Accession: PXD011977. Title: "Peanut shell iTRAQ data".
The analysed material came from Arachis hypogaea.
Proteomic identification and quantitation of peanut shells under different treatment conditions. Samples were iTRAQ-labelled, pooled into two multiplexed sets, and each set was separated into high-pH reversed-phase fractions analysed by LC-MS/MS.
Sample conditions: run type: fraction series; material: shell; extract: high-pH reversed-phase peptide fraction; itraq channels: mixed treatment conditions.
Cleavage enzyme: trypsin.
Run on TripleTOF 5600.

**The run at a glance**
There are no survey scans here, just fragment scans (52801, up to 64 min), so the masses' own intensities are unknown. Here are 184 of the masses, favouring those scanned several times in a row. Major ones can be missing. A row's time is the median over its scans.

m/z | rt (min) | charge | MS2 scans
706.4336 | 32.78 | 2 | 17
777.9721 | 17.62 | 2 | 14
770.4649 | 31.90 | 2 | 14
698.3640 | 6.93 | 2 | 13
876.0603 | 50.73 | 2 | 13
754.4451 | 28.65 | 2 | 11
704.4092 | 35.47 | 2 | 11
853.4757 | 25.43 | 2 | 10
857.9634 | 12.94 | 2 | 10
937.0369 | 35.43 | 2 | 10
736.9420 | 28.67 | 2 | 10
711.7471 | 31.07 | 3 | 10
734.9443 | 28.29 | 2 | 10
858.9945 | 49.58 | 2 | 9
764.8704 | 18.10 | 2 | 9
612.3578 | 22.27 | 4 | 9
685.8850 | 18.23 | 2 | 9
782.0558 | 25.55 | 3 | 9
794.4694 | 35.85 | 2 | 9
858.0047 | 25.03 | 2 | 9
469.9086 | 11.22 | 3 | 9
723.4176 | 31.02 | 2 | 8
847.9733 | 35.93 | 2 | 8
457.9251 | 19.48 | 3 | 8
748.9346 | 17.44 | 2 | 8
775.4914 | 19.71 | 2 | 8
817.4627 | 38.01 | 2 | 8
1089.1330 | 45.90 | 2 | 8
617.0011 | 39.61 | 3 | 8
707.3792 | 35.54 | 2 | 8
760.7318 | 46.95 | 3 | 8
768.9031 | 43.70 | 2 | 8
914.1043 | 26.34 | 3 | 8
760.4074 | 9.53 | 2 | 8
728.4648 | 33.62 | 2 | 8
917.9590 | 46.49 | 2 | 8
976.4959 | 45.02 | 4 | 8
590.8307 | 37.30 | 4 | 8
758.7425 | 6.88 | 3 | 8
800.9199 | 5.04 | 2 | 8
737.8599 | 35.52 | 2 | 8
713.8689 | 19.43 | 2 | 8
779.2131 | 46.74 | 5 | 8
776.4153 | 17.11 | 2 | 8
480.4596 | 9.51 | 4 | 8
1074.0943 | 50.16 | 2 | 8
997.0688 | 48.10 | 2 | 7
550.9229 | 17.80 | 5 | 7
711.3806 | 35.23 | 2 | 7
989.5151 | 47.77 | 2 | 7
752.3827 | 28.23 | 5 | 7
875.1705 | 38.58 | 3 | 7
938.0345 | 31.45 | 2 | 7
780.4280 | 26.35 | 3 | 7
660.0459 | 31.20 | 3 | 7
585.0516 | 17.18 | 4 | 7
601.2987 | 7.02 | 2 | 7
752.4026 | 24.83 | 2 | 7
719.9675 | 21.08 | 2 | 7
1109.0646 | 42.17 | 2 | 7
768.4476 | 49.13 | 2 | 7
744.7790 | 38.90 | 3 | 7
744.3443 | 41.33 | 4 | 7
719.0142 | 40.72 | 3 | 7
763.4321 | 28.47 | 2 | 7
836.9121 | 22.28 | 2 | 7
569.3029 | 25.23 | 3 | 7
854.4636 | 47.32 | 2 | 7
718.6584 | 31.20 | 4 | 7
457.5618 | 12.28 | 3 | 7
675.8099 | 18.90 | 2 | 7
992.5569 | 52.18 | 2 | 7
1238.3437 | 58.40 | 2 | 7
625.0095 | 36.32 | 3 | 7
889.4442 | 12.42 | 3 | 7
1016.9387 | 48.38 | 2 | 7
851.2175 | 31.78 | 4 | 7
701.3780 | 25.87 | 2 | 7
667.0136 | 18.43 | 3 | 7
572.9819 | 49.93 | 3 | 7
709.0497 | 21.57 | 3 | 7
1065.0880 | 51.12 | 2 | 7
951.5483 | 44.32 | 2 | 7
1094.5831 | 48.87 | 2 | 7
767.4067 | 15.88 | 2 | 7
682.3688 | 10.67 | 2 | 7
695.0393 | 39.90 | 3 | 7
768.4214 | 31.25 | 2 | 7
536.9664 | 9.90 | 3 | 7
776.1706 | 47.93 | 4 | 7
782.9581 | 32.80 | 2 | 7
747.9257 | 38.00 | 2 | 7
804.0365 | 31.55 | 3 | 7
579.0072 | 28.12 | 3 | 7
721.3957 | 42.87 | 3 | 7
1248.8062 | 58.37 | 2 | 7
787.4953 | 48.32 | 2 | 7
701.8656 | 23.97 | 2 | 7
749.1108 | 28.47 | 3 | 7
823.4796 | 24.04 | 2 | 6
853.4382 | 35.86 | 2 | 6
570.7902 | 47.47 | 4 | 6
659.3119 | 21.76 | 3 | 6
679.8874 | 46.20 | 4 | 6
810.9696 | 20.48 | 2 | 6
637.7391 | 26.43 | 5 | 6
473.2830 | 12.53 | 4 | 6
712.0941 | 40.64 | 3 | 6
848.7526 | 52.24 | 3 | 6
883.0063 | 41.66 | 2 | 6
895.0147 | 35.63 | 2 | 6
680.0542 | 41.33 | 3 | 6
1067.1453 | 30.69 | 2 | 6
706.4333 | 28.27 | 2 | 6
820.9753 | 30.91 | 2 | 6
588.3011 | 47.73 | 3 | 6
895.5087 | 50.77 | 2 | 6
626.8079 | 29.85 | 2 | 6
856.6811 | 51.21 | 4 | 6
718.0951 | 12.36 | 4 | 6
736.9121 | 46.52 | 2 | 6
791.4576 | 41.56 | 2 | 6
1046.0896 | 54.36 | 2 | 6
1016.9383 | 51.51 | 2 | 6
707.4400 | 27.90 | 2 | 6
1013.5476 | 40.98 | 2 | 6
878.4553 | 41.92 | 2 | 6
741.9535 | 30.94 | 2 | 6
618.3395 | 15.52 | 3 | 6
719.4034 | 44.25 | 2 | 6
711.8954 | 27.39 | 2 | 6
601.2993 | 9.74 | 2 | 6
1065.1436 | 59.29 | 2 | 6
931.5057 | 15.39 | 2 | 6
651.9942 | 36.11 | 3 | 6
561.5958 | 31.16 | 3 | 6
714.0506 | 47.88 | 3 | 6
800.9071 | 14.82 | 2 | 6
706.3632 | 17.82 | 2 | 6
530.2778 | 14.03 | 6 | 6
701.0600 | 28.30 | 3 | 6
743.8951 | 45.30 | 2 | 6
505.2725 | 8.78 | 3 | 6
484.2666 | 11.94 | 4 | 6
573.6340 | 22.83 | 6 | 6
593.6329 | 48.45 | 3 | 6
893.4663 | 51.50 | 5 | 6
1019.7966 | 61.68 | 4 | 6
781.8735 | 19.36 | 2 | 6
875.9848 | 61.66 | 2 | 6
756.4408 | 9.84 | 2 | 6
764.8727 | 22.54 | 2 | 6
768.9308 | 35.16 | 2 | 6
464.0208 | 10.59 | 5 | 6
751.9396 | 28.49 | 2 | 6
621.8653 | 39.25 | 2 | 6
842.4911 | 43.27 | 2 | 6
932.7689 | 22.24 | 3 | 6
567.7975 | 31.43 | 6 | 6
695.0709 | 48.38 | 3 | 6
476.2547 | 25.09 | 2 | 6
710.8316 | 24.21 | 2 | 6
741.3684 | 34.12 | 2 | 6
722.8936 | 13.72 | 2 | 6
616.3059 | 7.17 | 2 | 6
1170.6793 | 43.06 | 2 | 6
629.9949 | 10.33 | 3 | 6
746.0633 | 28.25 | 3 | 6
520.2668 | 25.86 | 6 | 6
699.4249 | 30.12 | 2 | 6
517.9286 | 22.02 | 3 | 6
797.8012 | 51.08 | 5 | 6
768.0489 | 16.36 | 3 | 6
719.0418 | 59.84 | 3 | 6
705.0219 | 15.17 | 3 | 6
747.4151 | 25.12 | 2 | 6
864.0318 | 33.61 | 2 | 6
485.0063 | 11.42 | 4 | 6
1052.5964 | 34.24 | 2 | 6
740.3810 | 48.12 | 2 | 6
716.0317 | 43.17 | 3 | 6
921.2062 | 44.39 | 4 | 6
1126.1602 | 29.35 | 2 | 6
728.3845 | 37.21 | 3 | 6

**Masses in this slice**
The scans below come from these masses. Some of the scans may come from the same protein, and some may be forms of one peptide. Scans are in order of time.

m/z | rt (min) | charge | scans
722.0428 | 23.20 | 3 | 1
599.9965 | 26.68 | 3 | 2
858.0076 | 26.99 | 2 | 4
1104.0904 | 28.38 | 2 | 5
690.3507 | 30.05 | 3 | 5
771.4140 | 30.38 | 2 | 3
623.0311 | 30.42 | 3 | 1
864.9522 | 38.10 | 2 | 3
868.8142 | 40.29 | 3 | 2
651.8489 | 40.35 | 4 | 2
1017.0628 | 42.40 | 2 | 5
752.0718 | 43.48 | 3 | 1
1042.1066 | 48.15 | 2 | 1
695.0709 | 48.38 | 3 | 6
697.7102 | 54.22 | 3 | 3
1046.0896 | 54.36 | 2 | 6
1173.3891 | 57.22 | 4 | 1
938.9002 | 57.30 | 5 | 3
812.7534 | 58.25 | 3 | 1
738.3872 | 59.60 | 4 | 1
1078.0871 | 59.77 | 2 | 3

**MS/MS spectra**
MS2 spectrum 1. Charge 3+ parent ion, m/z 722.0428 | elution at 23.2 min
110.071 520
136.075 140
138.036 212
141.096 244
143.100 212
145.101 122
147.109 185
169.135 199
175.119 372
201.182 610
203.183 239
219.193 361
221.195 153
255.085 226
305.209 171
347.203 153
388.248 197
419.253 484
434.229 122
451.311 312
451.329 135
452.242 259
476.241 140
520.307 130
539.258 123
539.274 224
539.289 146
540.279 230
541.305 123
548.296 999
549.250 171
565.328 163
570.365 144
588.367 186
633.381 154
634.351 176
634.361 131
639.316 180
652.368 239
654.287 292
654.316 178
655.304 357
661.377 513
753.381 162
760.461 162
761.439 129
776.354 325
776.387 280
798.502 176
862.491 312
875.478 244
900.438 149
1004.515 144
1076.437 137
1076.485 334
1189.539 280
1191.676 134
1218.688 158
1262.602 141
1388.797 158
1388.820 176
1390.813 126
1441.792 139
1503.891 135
What each peak is: 110.07: immonium H; 136.08: immonium Y; 175.12: y(1); 305.21: intact tag; 347.20: y(3); 452.24: b(1); 476.24: y(4); 565.33: b(2); 588.37: b(3)-CH4SO; 634.35: b(3)-H2O; 639.32: y(5); 652.37: b(3); 776.35: y(6); 798.50: b(5)-CH4SO; 862.49: b(5); 1076.49: y(9); 1189.54: y(10); 1388.80: b(10)
Candidate: [iTRAQ8plex]-M[Oxidation]LSPLILGQDHYETAR (0.99)

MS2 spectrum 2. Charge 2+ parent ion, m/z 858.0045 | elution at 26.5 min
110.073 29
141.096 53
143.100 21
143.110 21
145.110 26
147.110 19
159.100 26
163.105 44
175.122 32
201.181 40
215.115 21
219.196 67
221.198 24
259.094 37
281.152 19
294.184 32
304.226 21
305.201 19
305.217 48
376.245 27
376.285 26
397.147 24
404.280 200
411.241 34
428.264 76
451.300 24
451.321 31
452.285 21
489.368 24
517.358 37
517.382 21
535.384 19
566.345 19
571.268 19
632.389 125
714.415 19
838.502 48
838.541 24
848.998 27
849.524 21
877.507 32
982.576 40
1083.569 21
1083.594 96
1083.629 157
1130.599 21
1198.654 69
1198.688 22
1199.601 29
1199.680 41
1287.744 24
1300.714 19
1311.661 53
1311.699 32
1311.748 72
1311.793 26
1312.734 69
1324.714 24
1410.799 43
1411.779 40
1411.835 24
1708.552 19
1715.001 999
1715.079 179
What each peak is: 175.12: y(1); 215.12: y(2)-NH3; 305.22: intact tag; 376.29: a(1); 404.28: b(1); 411.24: y(4)-NH3; 428.26: y(4); 489.37: a(2); 517.36: b(2); 632.39: b(3); 838.50: y(8); 849.00: precursor-H2O^2; 877.51: b(6); 982.58: y(10); 1083.63: y(11); 1198.65: y(12); 1287.74: b(10); 1311.75: y(13); 1715.00: precursor
Candidate: [iTRAQ8plex]-VLN[Deamidated]TGSPITVPVGR (0.99)

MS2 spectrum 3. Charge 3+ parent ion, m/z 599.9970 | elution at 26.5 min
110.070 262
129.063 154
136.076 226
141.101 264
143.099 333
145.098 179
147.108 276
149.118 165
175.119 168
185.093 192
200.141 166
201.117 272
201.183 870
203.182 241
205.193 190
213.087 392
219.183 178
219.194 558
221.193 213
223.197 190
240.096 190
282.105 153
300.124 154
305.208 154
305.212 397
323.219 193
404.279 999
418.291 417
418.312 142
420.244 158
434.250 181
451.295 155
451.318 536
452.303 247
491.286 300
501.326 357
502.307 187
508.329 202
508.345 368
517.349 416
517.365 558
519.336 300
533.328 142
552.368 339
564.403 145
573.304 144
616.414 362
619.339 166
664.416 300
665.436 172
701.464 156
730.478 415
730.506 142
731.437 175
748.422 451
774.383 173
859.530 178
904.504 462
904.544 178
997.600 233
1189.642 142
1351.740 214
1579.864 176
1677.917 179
What each peak is: 110.07: immonium H; 305.21: intact tag; 420.24: b(1); 451.32: y(1); 619.34: b(3); 701.46: y(3)
Candidate: [iTRAQ8plex]-DQAVMTFLHK[iTRAQ8plex] (0.50)

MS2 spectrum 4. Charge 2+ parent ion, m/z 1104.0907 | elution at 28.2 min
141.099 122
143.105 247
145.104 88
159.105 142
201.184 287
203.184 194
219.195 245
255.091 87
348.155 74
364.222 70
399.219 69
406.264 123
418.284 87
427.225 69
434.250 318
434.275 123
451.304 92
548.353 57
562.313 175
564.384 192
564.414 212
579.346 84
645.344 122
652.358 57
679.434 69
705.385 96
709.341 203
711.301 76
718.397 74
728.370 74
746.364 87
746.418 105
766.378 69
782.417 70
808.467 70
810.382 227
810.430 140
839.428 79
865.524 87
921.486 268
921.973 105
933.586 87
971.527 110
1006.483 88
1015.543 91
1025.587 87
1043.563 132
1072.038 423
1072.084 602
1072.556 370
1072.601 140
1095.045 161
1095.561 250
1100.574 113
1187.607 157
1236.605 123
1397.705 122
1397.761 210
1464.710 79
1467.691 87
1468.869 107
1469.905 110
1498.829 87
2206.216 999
What each peak is: 399.22: internal TPLS; 406.26: a(1); 434.25: b(1); 562.31: b(2); 645.34: b(3)-CH4SO; 679.43: y(3); 709.34: b(3); 808.47: y(4); 810.38: b(4); 971.53: y(5); 1043.56: b(7)-CH4SO; 1095.05: precursor-H2O^2; 1095.56: precursor-NH3^2; 1100.57: y(6); 1187.61: y(7); 1236.61: b(8); 1397.76: y(9); 1464.71: b(10)-CH4SO
Candidate: [iTRAQ8plex]-EQM[Oxidation]TPLSEYEDK[iTRAQ8plex]L (0.99)

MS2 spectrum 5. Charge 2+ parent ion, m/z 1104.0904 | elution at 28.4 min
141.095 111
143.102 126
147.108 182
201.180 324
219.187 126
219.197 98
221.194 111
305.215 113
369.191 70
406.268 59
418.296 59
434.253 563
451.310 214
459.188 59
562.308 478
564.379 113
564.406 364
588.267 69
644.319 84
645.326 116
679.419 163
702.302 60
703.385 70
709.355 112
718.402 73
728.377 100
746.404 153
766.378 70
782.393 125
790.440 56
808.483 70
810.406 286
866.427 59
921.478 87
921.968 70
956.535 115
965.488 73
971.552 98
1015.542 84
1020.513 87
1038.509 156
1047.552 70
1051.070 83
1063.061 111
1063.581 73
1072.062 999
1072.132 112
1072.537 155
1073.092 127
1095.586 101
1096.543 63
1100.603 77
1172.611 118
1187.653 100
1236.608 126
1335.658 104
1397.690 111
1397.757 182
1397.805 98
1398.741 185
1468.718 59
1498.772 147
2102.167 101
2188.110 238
Same precursor as scan 4 and at about the same time. The peaks in common include scan 4's b(1), b(2), b(3), b(8), y(3), y(4) and y(9).
What each peak is: 305.22: intact tag; 406.27: a(1); 434.25: b(1); 562.31: b(2); 564.41: y(2); 679.42: y(3); 709.36: b(3); 746.40: b(4)-CH4SO; 808.48: y(4); 810.41: b(4); 956.54: b(6)-CH4SO; 971.55: y(5); 1038.51: b(12)^2; 1172.61: b(8)-CH4SO; 1236.61: b(8); 1397.76: y(9); 1498.77: y(10)
Candidate: [iTRAQ8plex]-EQM[Oxidation]TPLSEYEDK[iTRAQ8plex]L (0.99)

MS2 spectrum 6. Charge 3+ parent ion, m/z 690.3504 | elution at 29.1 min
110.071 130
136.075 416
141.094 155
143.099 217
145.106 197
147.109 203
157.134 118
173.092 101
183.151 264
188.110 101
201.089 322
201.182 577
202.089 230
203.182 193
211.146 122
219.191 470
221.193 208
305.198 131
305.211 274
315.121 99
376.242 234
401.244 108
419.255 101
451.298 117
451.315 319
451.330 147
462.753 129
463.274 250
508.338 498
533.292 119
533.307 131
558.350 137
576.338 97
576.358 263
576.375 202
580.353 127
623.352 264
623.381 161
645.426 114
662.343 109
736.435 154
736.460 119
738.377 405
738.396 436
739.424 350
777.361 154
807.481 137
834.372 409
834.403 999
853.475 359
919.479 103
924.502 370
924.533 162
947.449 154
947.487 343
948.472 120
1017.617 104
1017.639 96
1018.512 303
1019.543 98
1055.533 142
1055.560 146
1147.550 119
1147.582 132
What each peak is: 305.21: intact tag; 451.32: y(1); 508.34: y(2); 533.31: b(2); 662.34: b(3); 738.40: y(4); 777.36: b(4); 834.40: b(5); 919.48: a(6); 947.49: b(6); 1018.51: b(7); 1147.55: b(8)
Candidate: [iTRAQ8plex]-PMEDGLAEAIDDGK[iTRAQ8plex] (0.99)

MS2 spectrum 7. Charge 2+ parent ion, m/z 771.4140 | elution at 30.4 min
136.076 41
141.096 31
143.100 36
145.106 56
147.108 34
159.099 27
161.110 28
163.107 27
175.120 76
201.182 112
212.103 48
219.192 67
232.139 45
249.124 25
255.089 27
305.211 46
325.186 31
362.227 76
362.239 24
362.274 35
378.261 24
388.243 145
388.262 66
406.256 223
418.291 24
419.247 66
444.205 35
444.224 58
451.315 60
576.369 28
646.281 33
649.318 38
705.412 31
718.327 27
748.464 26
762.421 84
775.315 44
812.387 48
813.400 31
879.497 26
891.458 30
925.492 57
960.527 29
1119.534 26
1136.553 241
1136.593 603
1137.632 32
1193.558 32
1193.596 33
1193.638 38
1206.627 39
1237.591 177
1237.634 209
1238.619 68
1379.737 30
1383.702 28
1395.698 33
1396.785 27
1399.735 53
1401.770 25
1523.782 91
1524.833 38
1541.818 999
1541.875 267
What each peak is: 136.08: immonium Y; 175.12: y(1); 378.26: a(1); 406.26: b(1); 419.25: y(3); 762.42: precursor-H2O^2; 812.39: y(6); 925.49: y(7); 1119.53: y(9)-NH3; 1136.59: y(9)
Candidate: [iTRAQ8plex]-TPNLYTELMR (0.99)
Likely interfering peptide: [iTRAQ8plex]-SLAEGESVEFAIESDPDGR [z=3] - 444.22: y(4); 576.37: b(3); 646.28: y(6); 705.41: b(4); 1206.63: b(9)

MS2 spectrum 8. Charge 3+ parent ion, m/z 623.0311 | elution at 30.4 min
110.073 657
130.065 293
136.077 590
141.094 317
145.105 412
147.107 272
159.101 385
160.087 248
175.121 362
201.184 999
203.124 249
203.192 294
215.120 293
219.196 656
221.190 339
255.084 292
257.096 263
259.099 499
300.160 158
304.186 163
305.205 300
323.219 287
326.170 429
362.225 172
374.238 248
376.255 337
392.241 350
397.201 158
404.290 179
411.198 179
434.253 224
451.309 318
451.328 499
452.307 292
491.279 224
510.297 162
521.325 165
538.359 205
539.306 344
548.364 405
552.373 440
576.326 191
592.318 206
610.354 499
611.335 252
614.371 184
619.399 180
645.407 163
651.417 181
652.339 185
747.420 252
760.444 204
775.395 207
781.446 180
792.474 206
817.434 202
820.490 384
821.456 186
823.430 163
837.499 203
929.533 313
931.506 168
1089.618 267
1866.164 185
What each peak is: 392.24: b(1); 539.31: b(2); 552.37: y(2); 610.35: b(3); 820.49: b(5); 837.50: y(5)
Candidate: [iTRAQ8plex]-SFAPLPLDAVTK[iTRAQ8plex] (0.90)

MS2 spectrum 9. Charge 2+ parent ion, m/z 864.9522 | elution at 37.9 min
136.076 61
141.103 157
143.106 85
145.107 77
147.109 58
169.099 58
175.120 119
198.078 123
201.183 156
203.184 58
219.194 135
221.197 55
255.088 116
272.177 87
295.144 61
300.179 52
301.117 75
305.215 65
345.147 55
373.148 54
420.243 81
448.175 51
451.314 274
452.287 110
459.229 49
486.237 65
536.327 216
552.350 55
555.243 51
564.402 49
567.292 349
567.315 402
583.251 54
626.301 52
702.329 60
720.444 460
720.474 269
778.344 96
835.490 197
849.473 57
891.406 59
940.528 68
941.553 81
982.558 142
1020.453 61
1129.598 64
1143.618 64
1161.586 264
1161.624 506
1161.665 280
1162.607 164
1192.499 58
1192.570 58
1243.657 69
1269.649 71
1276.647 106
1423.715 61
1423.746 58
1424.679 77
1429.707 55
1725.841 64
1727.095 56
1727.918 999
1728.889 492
What each peak is: 272.18: a(2); 451.31: y(1); 486.24: b(4); 583.25: b(5)-NH3; 720.44: y(4); 835.49: y(5); 982.56: y(6); 1129.60: y(7); 1243.66: y(8); 1429.71: y(10); 1728.89: precursor
Candidate: LWGENFFDPATK[iTRAQ8plex] (0.99)

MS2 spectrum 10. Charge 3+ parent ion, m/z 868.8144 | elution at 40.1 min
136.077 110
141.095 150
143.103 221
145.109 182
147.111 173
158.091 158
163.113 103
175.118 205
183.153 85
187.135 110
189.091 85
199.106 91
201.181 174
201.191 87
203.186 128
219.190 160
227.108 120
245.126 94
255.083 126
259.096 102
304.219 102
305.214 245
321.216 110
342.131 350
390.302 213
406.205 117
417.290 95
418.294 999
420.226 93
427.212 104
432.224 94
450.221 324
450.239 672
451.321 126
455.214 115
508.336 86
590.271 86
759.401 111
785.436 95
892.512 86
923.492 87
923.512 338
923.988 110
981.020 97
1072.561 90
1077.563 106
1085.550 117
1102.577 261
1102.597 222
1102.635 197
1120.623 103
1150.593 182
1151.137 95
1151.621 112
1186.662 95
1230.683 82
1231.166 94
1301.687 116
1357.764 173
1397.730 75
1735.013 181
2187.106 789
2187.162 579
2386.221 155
What each peak is: 136.08: immonium Y; 158.09: y(1)-NH3; 175.12: y(1); 245.13: y(2)-NH3; 305.21: intact tag; 390.30: a(1); 418.29: b(1); 432.22: y(4)-H2O; 450.24: y(4); 455.21: internal PEDL; 785.44: y(14)^2; 923.51: y(16)^2; 981.02: y(17)^2; 1085.55: y(19)-NH3^2; 1102.60: y(10); 1357.76: y(12); 2187.11: y(19)
Candidate: [iTRAQ8plex]-LPEDLYPDRVPITIIDTSSR (0.90)

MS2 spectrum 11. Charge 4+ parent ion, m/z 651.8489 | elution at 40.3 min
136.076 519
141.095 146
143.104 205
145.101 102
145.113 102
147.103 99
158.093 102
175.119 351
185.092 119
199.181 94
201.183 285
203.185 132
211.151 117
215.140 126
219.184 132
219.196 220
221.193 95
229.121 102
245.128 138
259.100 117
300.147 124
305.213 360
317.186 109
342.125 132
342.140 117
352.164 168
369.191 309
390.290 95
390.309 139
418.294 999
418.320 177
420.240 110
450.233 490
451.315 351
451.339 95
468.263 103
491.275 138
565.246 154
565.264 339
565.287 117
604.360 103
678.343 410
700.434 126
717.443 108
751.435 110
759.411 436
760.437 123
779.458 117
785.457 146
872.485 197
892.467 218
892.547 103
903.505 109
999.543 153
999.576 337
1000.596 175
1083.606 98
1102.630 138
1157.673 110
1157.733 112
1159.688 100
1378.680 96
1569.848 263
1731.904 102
Same neutral mass as scan 10, in a different charge state and at about the same time. Shared peaks include that scan's b(1), y(1) and y(4).
What each peak is: 136.08: immonium Y; 158.09: y(1)-NH3; 175.12: y(1); 245.13: y(2)-NH3; 305.21: intact tag; 390.31: a(1); 418.29: b(1); 450.23: y(4); 565.26: y(5); 678.34: y(6); 759.41: b(4); 892.47: y(8); 1102.63: y(10); 1569.85: y(14)
Candidate: [iTRAQ8plex]-LPEDLYPDRVPITIIDTSSR (0.90)
Likely interfering peptide: [iTRAQ8plex]-GELIGEILR [z=2] - 491.28: b(2); 604.36: b(3); 700.43: y(6); 717.44: b(4); 903.51: b(6)

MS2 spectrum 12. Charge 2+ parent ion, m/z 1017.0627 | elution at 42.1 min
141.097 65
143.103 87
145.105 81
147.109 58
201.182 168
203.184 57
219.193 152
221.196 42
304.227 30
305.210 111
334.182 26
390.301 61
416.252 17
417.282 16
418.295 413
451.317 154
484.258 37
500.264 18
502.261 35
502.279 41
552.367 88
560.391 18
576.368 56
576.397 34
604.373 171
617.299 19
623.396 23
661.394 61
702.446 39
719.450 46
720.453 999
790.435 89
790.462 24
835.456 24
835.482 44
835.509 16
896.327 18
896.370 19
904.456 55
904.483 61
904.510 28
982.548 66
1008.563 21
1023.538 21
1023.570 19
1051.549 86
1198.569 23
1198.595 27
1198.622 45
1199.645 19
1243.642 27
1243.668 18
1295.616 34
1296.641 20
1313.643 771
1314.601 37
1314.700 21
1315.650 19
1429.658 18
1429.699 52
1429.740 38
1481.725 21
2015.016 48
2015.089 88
Against scan 9, the neutral mass is about 304.22 Da heavier. Shared peaks include that scan's y(1), y(4), y(5), y(6) and y(8).
What each peak is: 305.21: intact tag; 390.30: a(1); 418.30: b(1); 451.32: y(1); 552.37: y(2); 604.37: b(2); 623.40: y(3); 661.39: b(3); 702.45: y(4)-H2O; 720.45: y(4); 790.44: b(4); 835.48: y(5); 904.48: b(5); 982.55: y(6); 1051.55: b(6); 1198.62: b(7); 1243.67: y(8); 1295.62: b(8)-H2O; 1313.64: b(8); 1429.74: y(10); 1481.73: b(10)
Candidate: [iTRAQ8plex]-LWGENFFDPATK[iTRAQ8plex] (0.99)

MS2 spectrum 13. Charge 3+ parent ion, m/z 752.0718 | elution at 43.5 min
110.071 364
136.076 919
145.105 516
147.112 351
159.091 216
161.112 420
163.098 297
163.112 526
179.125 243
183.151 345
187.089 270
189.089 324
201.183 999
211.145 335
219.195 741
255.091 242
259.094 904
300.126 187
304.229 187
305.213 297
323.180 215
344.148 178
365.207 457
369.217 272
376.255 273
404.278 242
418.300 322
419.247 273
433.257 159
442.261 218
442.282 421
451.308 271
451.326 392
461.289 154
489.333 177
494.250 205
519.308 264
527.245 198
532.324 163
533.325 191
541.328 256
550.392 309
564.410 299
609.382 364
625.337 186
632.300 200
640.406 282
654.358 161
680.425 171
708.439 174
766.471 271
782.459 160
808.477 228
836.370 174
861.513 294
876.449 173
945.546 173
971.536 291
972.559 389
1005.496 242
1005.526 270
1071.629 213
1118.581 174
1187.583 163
What each peak is: 305.21: intact tag; 404.28: b(1); 519.31: b(2); 609.38: y(3); 876.45: b(5); 1005.50: b(6); 1118.58: b(7)
Candidate: [iTRAQ8plex]-VDLEDELEGELVGTK[iTRAQ8plex] (0.90)

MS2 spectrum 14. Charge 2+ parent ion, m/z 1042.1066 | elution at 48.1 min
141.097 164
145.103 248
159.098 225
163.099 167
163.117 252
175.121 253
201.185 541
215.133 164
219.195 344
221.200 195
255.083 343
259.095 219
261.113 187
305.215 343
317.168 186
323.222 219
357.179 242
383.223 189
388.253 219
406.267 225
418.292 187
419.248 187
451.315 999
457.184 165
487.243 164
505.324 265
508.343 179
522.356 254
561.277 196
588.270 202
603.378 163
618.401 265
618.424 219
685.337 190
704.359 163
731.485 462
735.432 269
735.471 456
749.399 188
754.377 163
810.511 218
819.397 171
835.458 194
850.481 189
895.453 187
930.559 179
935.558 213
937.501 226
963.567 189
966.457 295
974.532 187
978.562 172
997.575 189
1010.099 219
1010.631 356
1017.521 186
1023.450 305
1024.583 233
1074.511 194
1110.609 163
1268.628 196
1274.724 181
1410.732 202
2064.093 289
What each peak is: 406.27: b(1); 451.32: y(1); 505.32: b(2); 522.36: y(2); 618.42: b(3); 731.49: b(4); 735.47: y(4); 850.48: y(5); 963.57: y(6)
Candidate: [iTRAQ8plex]-TVLIM[Oxidation]ELIN[Deamidated]NVAK[iTRAQ8plex] (0.98)

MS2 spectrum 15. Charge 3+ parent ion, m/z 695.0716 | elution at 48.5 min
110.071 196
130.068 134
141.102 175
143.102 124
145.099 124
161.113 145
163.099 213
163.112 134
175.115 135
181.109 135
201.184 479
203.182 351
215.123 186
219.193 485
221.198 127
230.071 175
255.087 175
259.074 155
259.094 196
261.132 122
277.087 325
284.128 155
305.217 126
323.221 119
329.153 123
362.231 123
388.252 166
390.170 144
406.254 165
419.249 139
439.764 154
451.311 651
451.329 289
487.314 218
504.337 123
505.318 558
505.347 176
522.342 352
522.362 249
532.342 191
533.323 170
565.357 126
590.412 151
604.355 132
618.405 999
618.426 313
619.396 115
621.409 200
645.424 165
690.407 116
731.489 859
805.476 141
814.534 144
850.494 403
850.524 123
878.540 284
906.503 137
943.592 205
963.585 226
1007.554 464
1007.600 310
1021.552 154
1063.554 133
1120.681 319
The same neutral mass as scan 14, in a different charge state and at about the same time. The peaks in common include scan 14's b(4), y(1), y(2), y(5) and y(6).
What each peak is: 390.17: internal IM[Oxidation]E; 406.25: b(1); 451.31: y(1); 487.31: b(2)-H2O; 522.36: y(2); 590.41: a(3); 618.41: b(3); 731.49: b(4); 814.53: b(5)-CH4SO; 850.49: y(5); 878.54: b(5); 963.59: y(6); 1120.68: b(7)
Candidate: [iTRAQ8plex]-TVLIM[Oxidation]ELIN[Deamidated]NVAK[iTRAQ8plex] (0.60); or [iTRAQ8plex]-TVLIM[Oxidation]ELINN[Deamidated]VAK[iTRAQ8plex] (0.35)
Too few site-determining ions to place the modification firmly.

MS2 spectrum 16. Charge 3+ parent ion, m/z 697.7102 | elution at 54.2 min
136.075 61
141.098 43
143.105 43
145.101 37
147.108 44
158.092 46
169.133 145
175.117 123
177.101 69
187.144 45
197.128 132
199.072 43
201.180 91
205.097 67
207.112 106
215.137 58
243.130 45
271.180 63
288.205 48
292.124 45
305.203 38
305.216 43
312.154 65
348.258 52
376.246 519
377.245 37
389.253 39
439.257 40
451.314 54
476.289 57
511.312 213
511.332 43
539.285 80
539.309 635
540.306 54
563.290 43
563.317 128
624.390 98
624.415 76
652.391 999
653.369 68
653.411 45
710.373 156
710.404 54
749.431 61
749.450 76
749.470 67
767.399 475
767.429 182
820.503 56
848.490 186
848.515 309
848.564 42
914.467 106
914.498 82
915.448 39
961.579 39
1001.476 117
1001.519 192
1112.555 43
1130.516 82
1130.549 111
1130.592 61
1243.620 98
What each peak is: 136.08: immonium Y; 158.09: y(1)-NH3; 169.13: internal PV-CO; 175.12: y(1); 177.10: internal FG-CO; 187.14: internal TL-CO; 197.13: internal PV; 205.10: internal FG; 215.14: internal TL; 243.13: internal IE; 271.18: y(2)-NH3; 288.21: y(2); 348.26: a(1); 376.25: b(1); 389.25: y(3); 476.29: y(4); 511.31: a(2); 539.31: b(2); 563.32: y(5); 624.39: a(3); 652.39: b(3); 710.37: y(6); 749.45: b(4); 767.40: y(7); 848.52: b(5); 914.47: y(8); 961.58: b(6); 1001.52: y(9); 1112.56: y(10)-H2O; 1130.55: y(10); 1243.62: y(11)
Candidate: [iTRAQ8plex]-AYLPVIESFGFSSTLR (0.99)

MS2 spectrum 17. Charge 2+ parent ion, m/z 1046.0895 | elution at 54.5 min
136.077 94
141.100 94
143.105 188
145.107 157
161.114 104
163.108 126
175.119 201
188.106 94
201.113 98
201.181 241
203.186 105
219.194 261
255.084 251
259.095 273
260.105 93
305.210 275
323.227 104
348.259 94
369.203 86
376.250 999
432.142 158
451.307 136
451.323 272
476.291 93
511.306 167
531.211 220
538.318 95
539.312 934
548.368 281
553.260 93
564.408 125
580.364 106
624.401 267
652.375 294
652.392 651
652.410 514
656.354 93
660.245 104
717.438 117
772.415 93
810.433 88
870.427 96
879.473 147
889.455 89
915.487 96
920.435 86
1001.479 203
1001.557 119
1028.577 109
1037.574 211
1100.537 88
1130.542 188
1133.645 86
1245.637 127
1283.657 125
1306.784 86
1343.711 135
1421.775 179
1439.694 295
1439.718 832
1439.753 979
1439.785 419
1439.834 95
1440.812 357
Same neutral mass as scan 16, at another charge and at about the same time. The peaks in common include that scan's b(1), b(2), b(3), y(1) and y(10).
What each peak is: 136.08: immonium Y; 175.12: y(1); 305.21: intact tag; 348.26: a(1); 376.25: b(1); 539.31: b(2); 624.40: a(3); 652.39: b(3); 1037.57: precursor-NH3^2; 1130.54: y(10); 1439.75: y(13)
Candidate: [iTRAQ8plex]-AYLPVIESFGFSSTLR (0.90)

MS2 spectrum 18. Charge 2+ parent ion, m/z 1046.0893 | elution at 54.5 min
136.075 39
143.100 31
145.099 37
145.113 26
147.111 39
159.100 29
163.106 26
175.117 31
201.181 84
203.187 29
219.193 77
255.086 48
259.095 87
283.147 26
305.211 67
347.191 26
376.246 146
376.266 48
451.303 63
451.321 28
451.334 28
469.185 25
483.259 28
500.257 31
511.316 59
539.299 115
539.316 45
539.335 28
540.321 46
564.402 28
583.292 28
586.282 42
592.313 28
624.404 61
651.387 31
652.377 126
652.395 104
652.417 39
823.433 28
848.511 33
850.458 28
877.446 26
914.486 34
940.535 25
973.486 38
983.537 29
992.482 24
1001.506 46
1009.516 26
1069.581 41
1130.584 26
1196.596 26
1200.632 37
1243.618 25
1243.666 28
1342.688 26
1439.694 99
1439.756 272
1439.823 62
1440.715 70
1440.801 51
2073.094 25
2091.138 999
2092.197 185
Same precursor as scan 17 and at about the same time. Shared peaks include scan 17's b(1), b(2), b(3), y(1) and y(13).
What each peak is: 136.08: immonium Y; 175.12: y(1); 305.21: intact tag; 376.25: b(1); 511.32: a(2); 539.32: b(2); 624.40: a(3); 652.40: b(3); 848.51: b(5); 914.49: y(8); 1001.51: y(9); 1243.62: y(11); 1342.69: y(12); 1439.76: y(13); 2091.14: precursor
Candidate: [iTRAQ8plex]-AYLPVIESFGFSSTLR (0.99)

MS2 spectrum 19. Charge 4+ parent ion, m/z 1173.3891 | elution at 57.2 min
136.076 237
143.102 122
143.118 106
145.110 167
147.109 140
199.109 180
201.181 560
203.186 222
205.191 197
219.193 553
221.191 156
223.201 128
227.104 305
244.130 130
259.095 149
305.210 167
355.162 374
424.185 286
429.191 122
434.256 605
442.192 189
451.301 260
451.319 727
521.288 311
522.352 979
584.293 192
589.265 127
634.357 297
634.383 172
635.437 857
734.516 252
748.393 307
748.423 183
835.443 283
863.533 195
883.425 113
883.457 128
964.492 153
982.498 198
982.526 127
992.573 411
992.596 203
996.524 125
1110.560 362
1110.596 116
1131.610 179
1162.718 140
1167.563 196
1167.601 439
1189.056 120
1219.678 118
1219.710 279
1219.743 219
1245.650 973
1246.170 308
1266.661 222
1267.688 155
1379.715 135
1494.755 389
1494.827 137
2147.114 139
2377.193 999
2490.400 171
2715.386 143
What each peak is: 136.08: immonium Y; 199.11: internal PE-CO; 227.10: internal PE; 259.10: internal EE; 355.16: internal PEQ; 434.26: b(1); 442.19: internal PEQS; 451.32: y(1); 521.29: b(2); 522.35: y(2); 589.27: internal PEQSF; 634.38: b(3); 635.44: y(3); 734.52: y(4); 748.42: b(4); 835.44: b(5); 964.49: b(6)-H2O; 982.53: b(6); 992.60: y(6); 1110.56: b(7); 1131.61: b(15)^2; 1162.72: y(8); 1167.60: b(8); 1219.71: y(9); 1245.65: b(17)^2; 1266.66: b(9); 1494.76: b(11); 2377.19: b(16)
Candidate: [iTRAQ8plex]-ESINSFQGVLDGK[iTRAQ8plex]YDDLPEQSFYMVGGIEEVIAK[iTRAQ8plex] (0.99)

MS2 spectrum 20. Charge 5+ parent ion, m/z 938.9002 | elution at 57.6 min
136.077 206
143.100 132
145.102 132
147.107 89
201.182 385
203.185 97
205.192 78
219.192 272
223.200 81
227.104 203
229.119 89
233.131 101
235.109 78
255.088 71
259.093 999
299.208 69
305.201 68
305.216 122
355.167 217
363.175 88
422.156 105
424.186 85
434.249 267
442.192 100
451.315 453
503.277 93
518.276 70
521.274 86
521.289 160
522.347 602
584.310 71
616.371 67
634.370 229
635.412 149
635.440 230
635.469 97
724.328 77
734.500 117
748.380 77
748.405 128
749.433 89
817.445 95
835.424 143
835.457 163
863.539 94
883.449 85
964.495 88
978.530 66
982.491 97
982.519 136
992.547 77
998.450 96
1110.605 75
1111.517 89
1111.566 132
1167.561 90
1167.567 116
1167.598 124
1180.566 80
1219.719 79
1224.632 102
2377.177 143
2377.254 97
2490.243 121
Same neutral mass as scan 19, in a different charge state and at about the same time. Recurring here: scan 19's b(6), b(8), b(16), y(1), y(2), y(3), y(4) and y(9).
What each peak is: 136.08: immonium Y; 434.25: b(1); 442.19: internal PEQS; 451.32: y(1); 503.28: b(2)-H2O; 521.29: b(2); 522.35: y(2); 616.37: b(3)-H2O; 634.37: b(3); 635.44: y(3); 734.50: y(4); 748.41: b(4); 817.45: b(5)-H2O; 835.46: b(5); 863.54: y(5); 964.50: b(6)-H2O; 982.52: b(6); 992.55: b(13)^2; 1167.60: b(8); 1219.72: y(9); 2377.18: b(16)
Candidate: [iTRAQ8plex]-ESINSFQGVLDGK[iTRAQ8plex]YDDLPEQSFYMVGGIEEVIAK[iTRAQ8plex] (0.90)

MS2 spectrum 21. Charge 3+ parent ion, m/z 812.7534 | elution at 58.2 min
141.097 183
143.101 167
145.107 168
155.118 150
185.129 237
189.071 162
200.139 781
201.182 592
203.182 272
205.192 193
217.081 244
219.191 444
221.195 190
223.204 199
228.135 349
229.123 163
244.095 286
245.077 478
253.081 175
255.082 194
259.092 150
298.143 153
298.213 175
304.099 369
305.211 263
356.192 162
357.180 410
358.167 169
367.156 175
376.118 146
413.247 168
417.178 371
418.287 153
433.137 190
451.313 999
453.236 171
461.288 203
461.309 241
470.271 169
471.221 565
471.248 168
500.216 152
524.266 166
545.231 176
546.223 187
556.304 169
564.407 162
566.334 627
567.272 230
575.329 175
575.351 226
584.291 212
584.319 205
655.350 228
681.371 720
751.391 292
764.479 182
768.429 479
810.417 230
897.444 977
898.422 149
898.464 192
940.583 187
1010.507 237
What each peak is: 200.14: a(2); 228.14: b(2); 298.21: internal IIA; 304.10: internal GMD; 305.21: intact tag; 356.19: b(3); 376.12: internal MDE; 417.18: internal LGMD; 433.14: internal GMDE; 451.31: y(1); 471.22: b(4); 566.33: y(2); 567.27: b(5)-NH3; 681.37: y(3); 751.39: b(7)-NH3; 768.43: b(7); 810.42: y(4); 897.44: y(5)
Candidate: NLQDIIAILGMDELSEDDK[iTRAQ8plex] (0.99)

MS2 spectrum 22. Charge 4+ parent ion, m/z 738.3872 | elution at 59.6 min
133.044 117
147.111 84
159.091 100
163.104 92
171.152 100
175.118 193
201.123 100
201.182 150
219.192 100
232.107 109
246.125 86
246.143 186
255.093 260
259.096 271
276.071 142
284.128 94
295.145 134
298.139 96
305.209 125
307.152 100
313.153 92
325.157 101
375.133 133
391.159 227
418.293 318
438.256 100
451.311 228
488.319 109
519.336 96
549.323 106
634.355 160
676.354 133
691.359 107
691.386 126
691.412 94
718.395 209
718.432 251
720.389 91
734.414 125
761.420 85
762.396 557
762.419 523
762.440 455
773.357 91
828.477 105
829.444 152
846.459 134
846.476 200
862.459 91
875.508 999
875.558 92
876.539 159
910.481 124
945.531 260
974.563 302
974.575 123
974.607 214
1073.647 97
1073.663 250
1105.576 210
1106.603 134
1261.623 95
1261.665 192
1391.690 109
What each peak is: 133.04: immonium C(cam); 175.12: y(1); 305.21: intact tag; 375.13: internal VDC[Carbamidomethyl]; 418.29: b(1); 488.32: y(4); 519.34: b(2); 634.36: b(3); 691.39: b(4); 718.40: y(6); 762.44: b(5); 829.44: y(7)-NH3; 846.48: y(7); 875.51: b(6); 945.53: y(8); 974.58: b(7); 1073.65: b(8); 1105.58: y(9); 1261.67: y(11)
Candidate: [iTRAQ8plex]-ITDGALVVVDC[Carbamidomethyl]IEGVC[Carbamidomethyl]VQTETVLR (0.99)

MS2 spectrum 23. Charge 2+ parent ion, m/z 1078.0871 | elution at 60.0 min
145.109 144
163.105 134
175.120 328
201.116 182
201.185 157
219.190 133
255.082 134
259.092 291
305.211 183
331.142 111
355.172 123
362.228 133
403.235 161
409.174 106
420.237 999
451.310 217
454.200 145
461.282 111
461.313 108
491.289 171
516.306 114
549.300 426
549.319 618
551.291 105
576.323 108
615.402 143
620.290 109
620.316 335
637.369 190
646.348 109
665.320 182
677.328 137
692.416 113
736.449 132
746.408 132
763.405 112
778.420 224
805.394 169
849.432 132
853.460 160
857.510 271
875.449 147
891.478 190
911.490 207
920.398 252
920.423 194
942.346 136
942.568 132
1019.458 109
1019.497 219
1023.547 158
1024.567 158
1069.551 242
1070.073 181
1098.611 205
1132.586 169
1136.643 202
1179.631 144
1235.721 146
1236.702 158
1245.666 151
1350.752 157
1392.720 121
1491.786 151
What each peak is: 175.12: y(1); 305.21: intact tag; 420.24: b(1); 549.32: y(4); 620.32: b(3); 677.33: b(4); 763.41: y(6); 805.39: b(5); 920.42: b(6); 1019.50: b(7); 1023.55: y(8); 1069.55: precursor-NH3^2; 1132.59: b(8); 1136.64: y(9); 1235.72: y(10); 1245.67: b(9); 1350.75: y(11); 1392.72: b(10); 1491.79: b(11)
Candidate: [iTRAQ8plex]-DAEGQDVLLFVDNIFR (0.99)

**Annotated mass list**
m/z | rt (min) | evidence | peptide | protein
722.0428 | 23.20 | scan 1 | [iTRAQ8plex]-M[Oxidation]LSPLILGQDHYETAR | ATP synthase subunit beta (A0A444XW75)
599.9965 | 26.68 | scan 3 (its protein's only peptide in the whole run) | [iTRAQ8plex]-DQAVMTFLHK[iTRAQ8plex] (uncertain) | Myb-like domain-containing protein (A0A445CYI4), if the peptide is right (rests on one peptide)
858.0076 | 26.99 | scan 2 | [iTRAQ8plex]-VLN[Deamidated]TGSPITVPVGR | ATP synthase subunit beta (A0A444XW75)
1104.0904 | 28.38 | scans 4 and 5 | [iTRAQ8plex]-EQM[Oxidation]TPLSEYEDK[iTRAQ8plex]L | Tr-type G domain-containing protein (A0A444Y212)
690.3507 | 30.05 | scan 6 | [iTRAQ8plex]-PMEDGLAEAIDDGK[iTRAQ8plex] | Tr-type G domain-containing protein (A0A444Y212)
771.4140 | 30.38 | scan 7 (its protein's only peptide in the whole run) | [iTRAQ8plex]-TPNLYTELMR | Glycosyltransferase (A0A444ZAI1) (rests on one peptide)
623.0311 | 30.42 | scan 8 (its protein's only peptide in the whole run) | [iTRAQ8plex]-SFAPLPLDAVTK[iTRAQ8plex] | DUF952 domain-containing protein (A0A444YJ32) (rests on one peptide)
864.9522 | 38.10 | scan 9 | LWGENFFDPATK[iTRAQ8plex] | Tr-type G domain-containing protein (A0A444Y212)
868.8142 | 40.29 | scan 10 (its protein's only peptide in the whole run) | [iTRAQ8plex]-LPEDLYPDRVPITIIDTSSR | Mitochondrial Rho GTPase (A0A6B9V6X6) (rests on one peptide)
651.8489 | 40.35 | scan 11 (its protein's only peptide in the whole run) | [iTRAQ8plex]-LPEDLYPDRVPITIIDTSSR | Mitochondrial Rho GTPase (A0A6B9V6X6) (rests on one peptide)
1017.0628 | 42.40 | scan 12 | [iTRAQ8plex]-LWGENFFDPATK[iTRAQ8plex] | Tr-type G domain-containing protein (A0A444Y212)
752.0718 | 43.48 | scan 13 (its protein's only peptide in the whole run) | [iTRAQ8plex]-VDLEDELEGELVGTK[iTRAQ8plex] | Nuclear pore complex protein NUP214 (A0A445APB5) (rests on one peptide)
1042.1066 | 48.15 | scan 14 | [iTRAQ8plex]-TVLIM[Oxidation]ELIN[Deamidated]NVAK[iTRAQ8plex] | ATP synthase subunit beta (A0A444XW75)
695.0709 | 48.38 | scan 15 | [iTRAQ8plex]-TVLIM[Oxidation]ELIN[Deamidated]NVAK[iTRAQ8plex] (site uncertain) | ATP synthase subunit beta (A0A444XW75)
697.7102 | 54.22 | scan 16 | [iTRAQ8plex]-AYLPVIESFGFSSTLR | Tr-type G domain-containing protein (A0A444Y212)
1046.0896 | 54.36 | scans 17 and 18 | [iTRAQ8plex]-AYLPVIESFGFSSTLR | Tr-type G domain-containing protein (A0A444Y212)
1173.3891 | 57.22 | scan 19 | [iTRAQ8plex]-ESINSFQGVLDGK[iTRAQ8plex]YDDLPEQSFYMVGGIEEVIAK[iTRAQ8plex] | ATP synthase subunit beta (A0A444XW75)
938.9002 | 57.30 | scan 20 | [iTRAQ8plex]-ESINSFQGVLDGK[iTRAQ8plex]YDDLPEQSFYMVGGIEEVIAK[iTRAQ8plex] | ATP synthase subunit beta (A0A444XW75)
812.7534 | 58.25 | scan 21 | NLQDIIAILGMDELSEDDK[iTRAQ8plex] | ATP synthase subunit beta (A0A444XW75)
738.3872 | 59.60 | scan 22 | [iTRAQ8plex]-ITDGALVVVDC[Carbamidomethyl]IEGVC[Carbamidomethyl]VQTETVLR | Tr-type G domain-containing protein (A0A444Y212)
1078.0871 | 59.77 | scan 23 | [iTRAQ8plex]-DAEGQDVLLFVDNIFR | ATP synthase subunit beta (A0A444XW75)

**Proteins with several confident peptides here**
- Scans 1, 2, 14, 15, 19, 20, 21 and 23: 6 peptides of ATP synthase subunit beta (Ahy_B09g099922, A0A444XW75). These scans cover residues 154-167, 252-264, 336-351, 448-463, 474-492 and 527-560 of its 570 residues.
- Scans 4, 5, 6, 9, 12, 16, 17, 18 and 22: 5 peptides of Tr-type G domain-containing protein (Ahy_B08g091358, A0A444Y212). These scans cover residues 250-273, 373-384, 722-735, 900-915 and 960-972 of its 972 residues.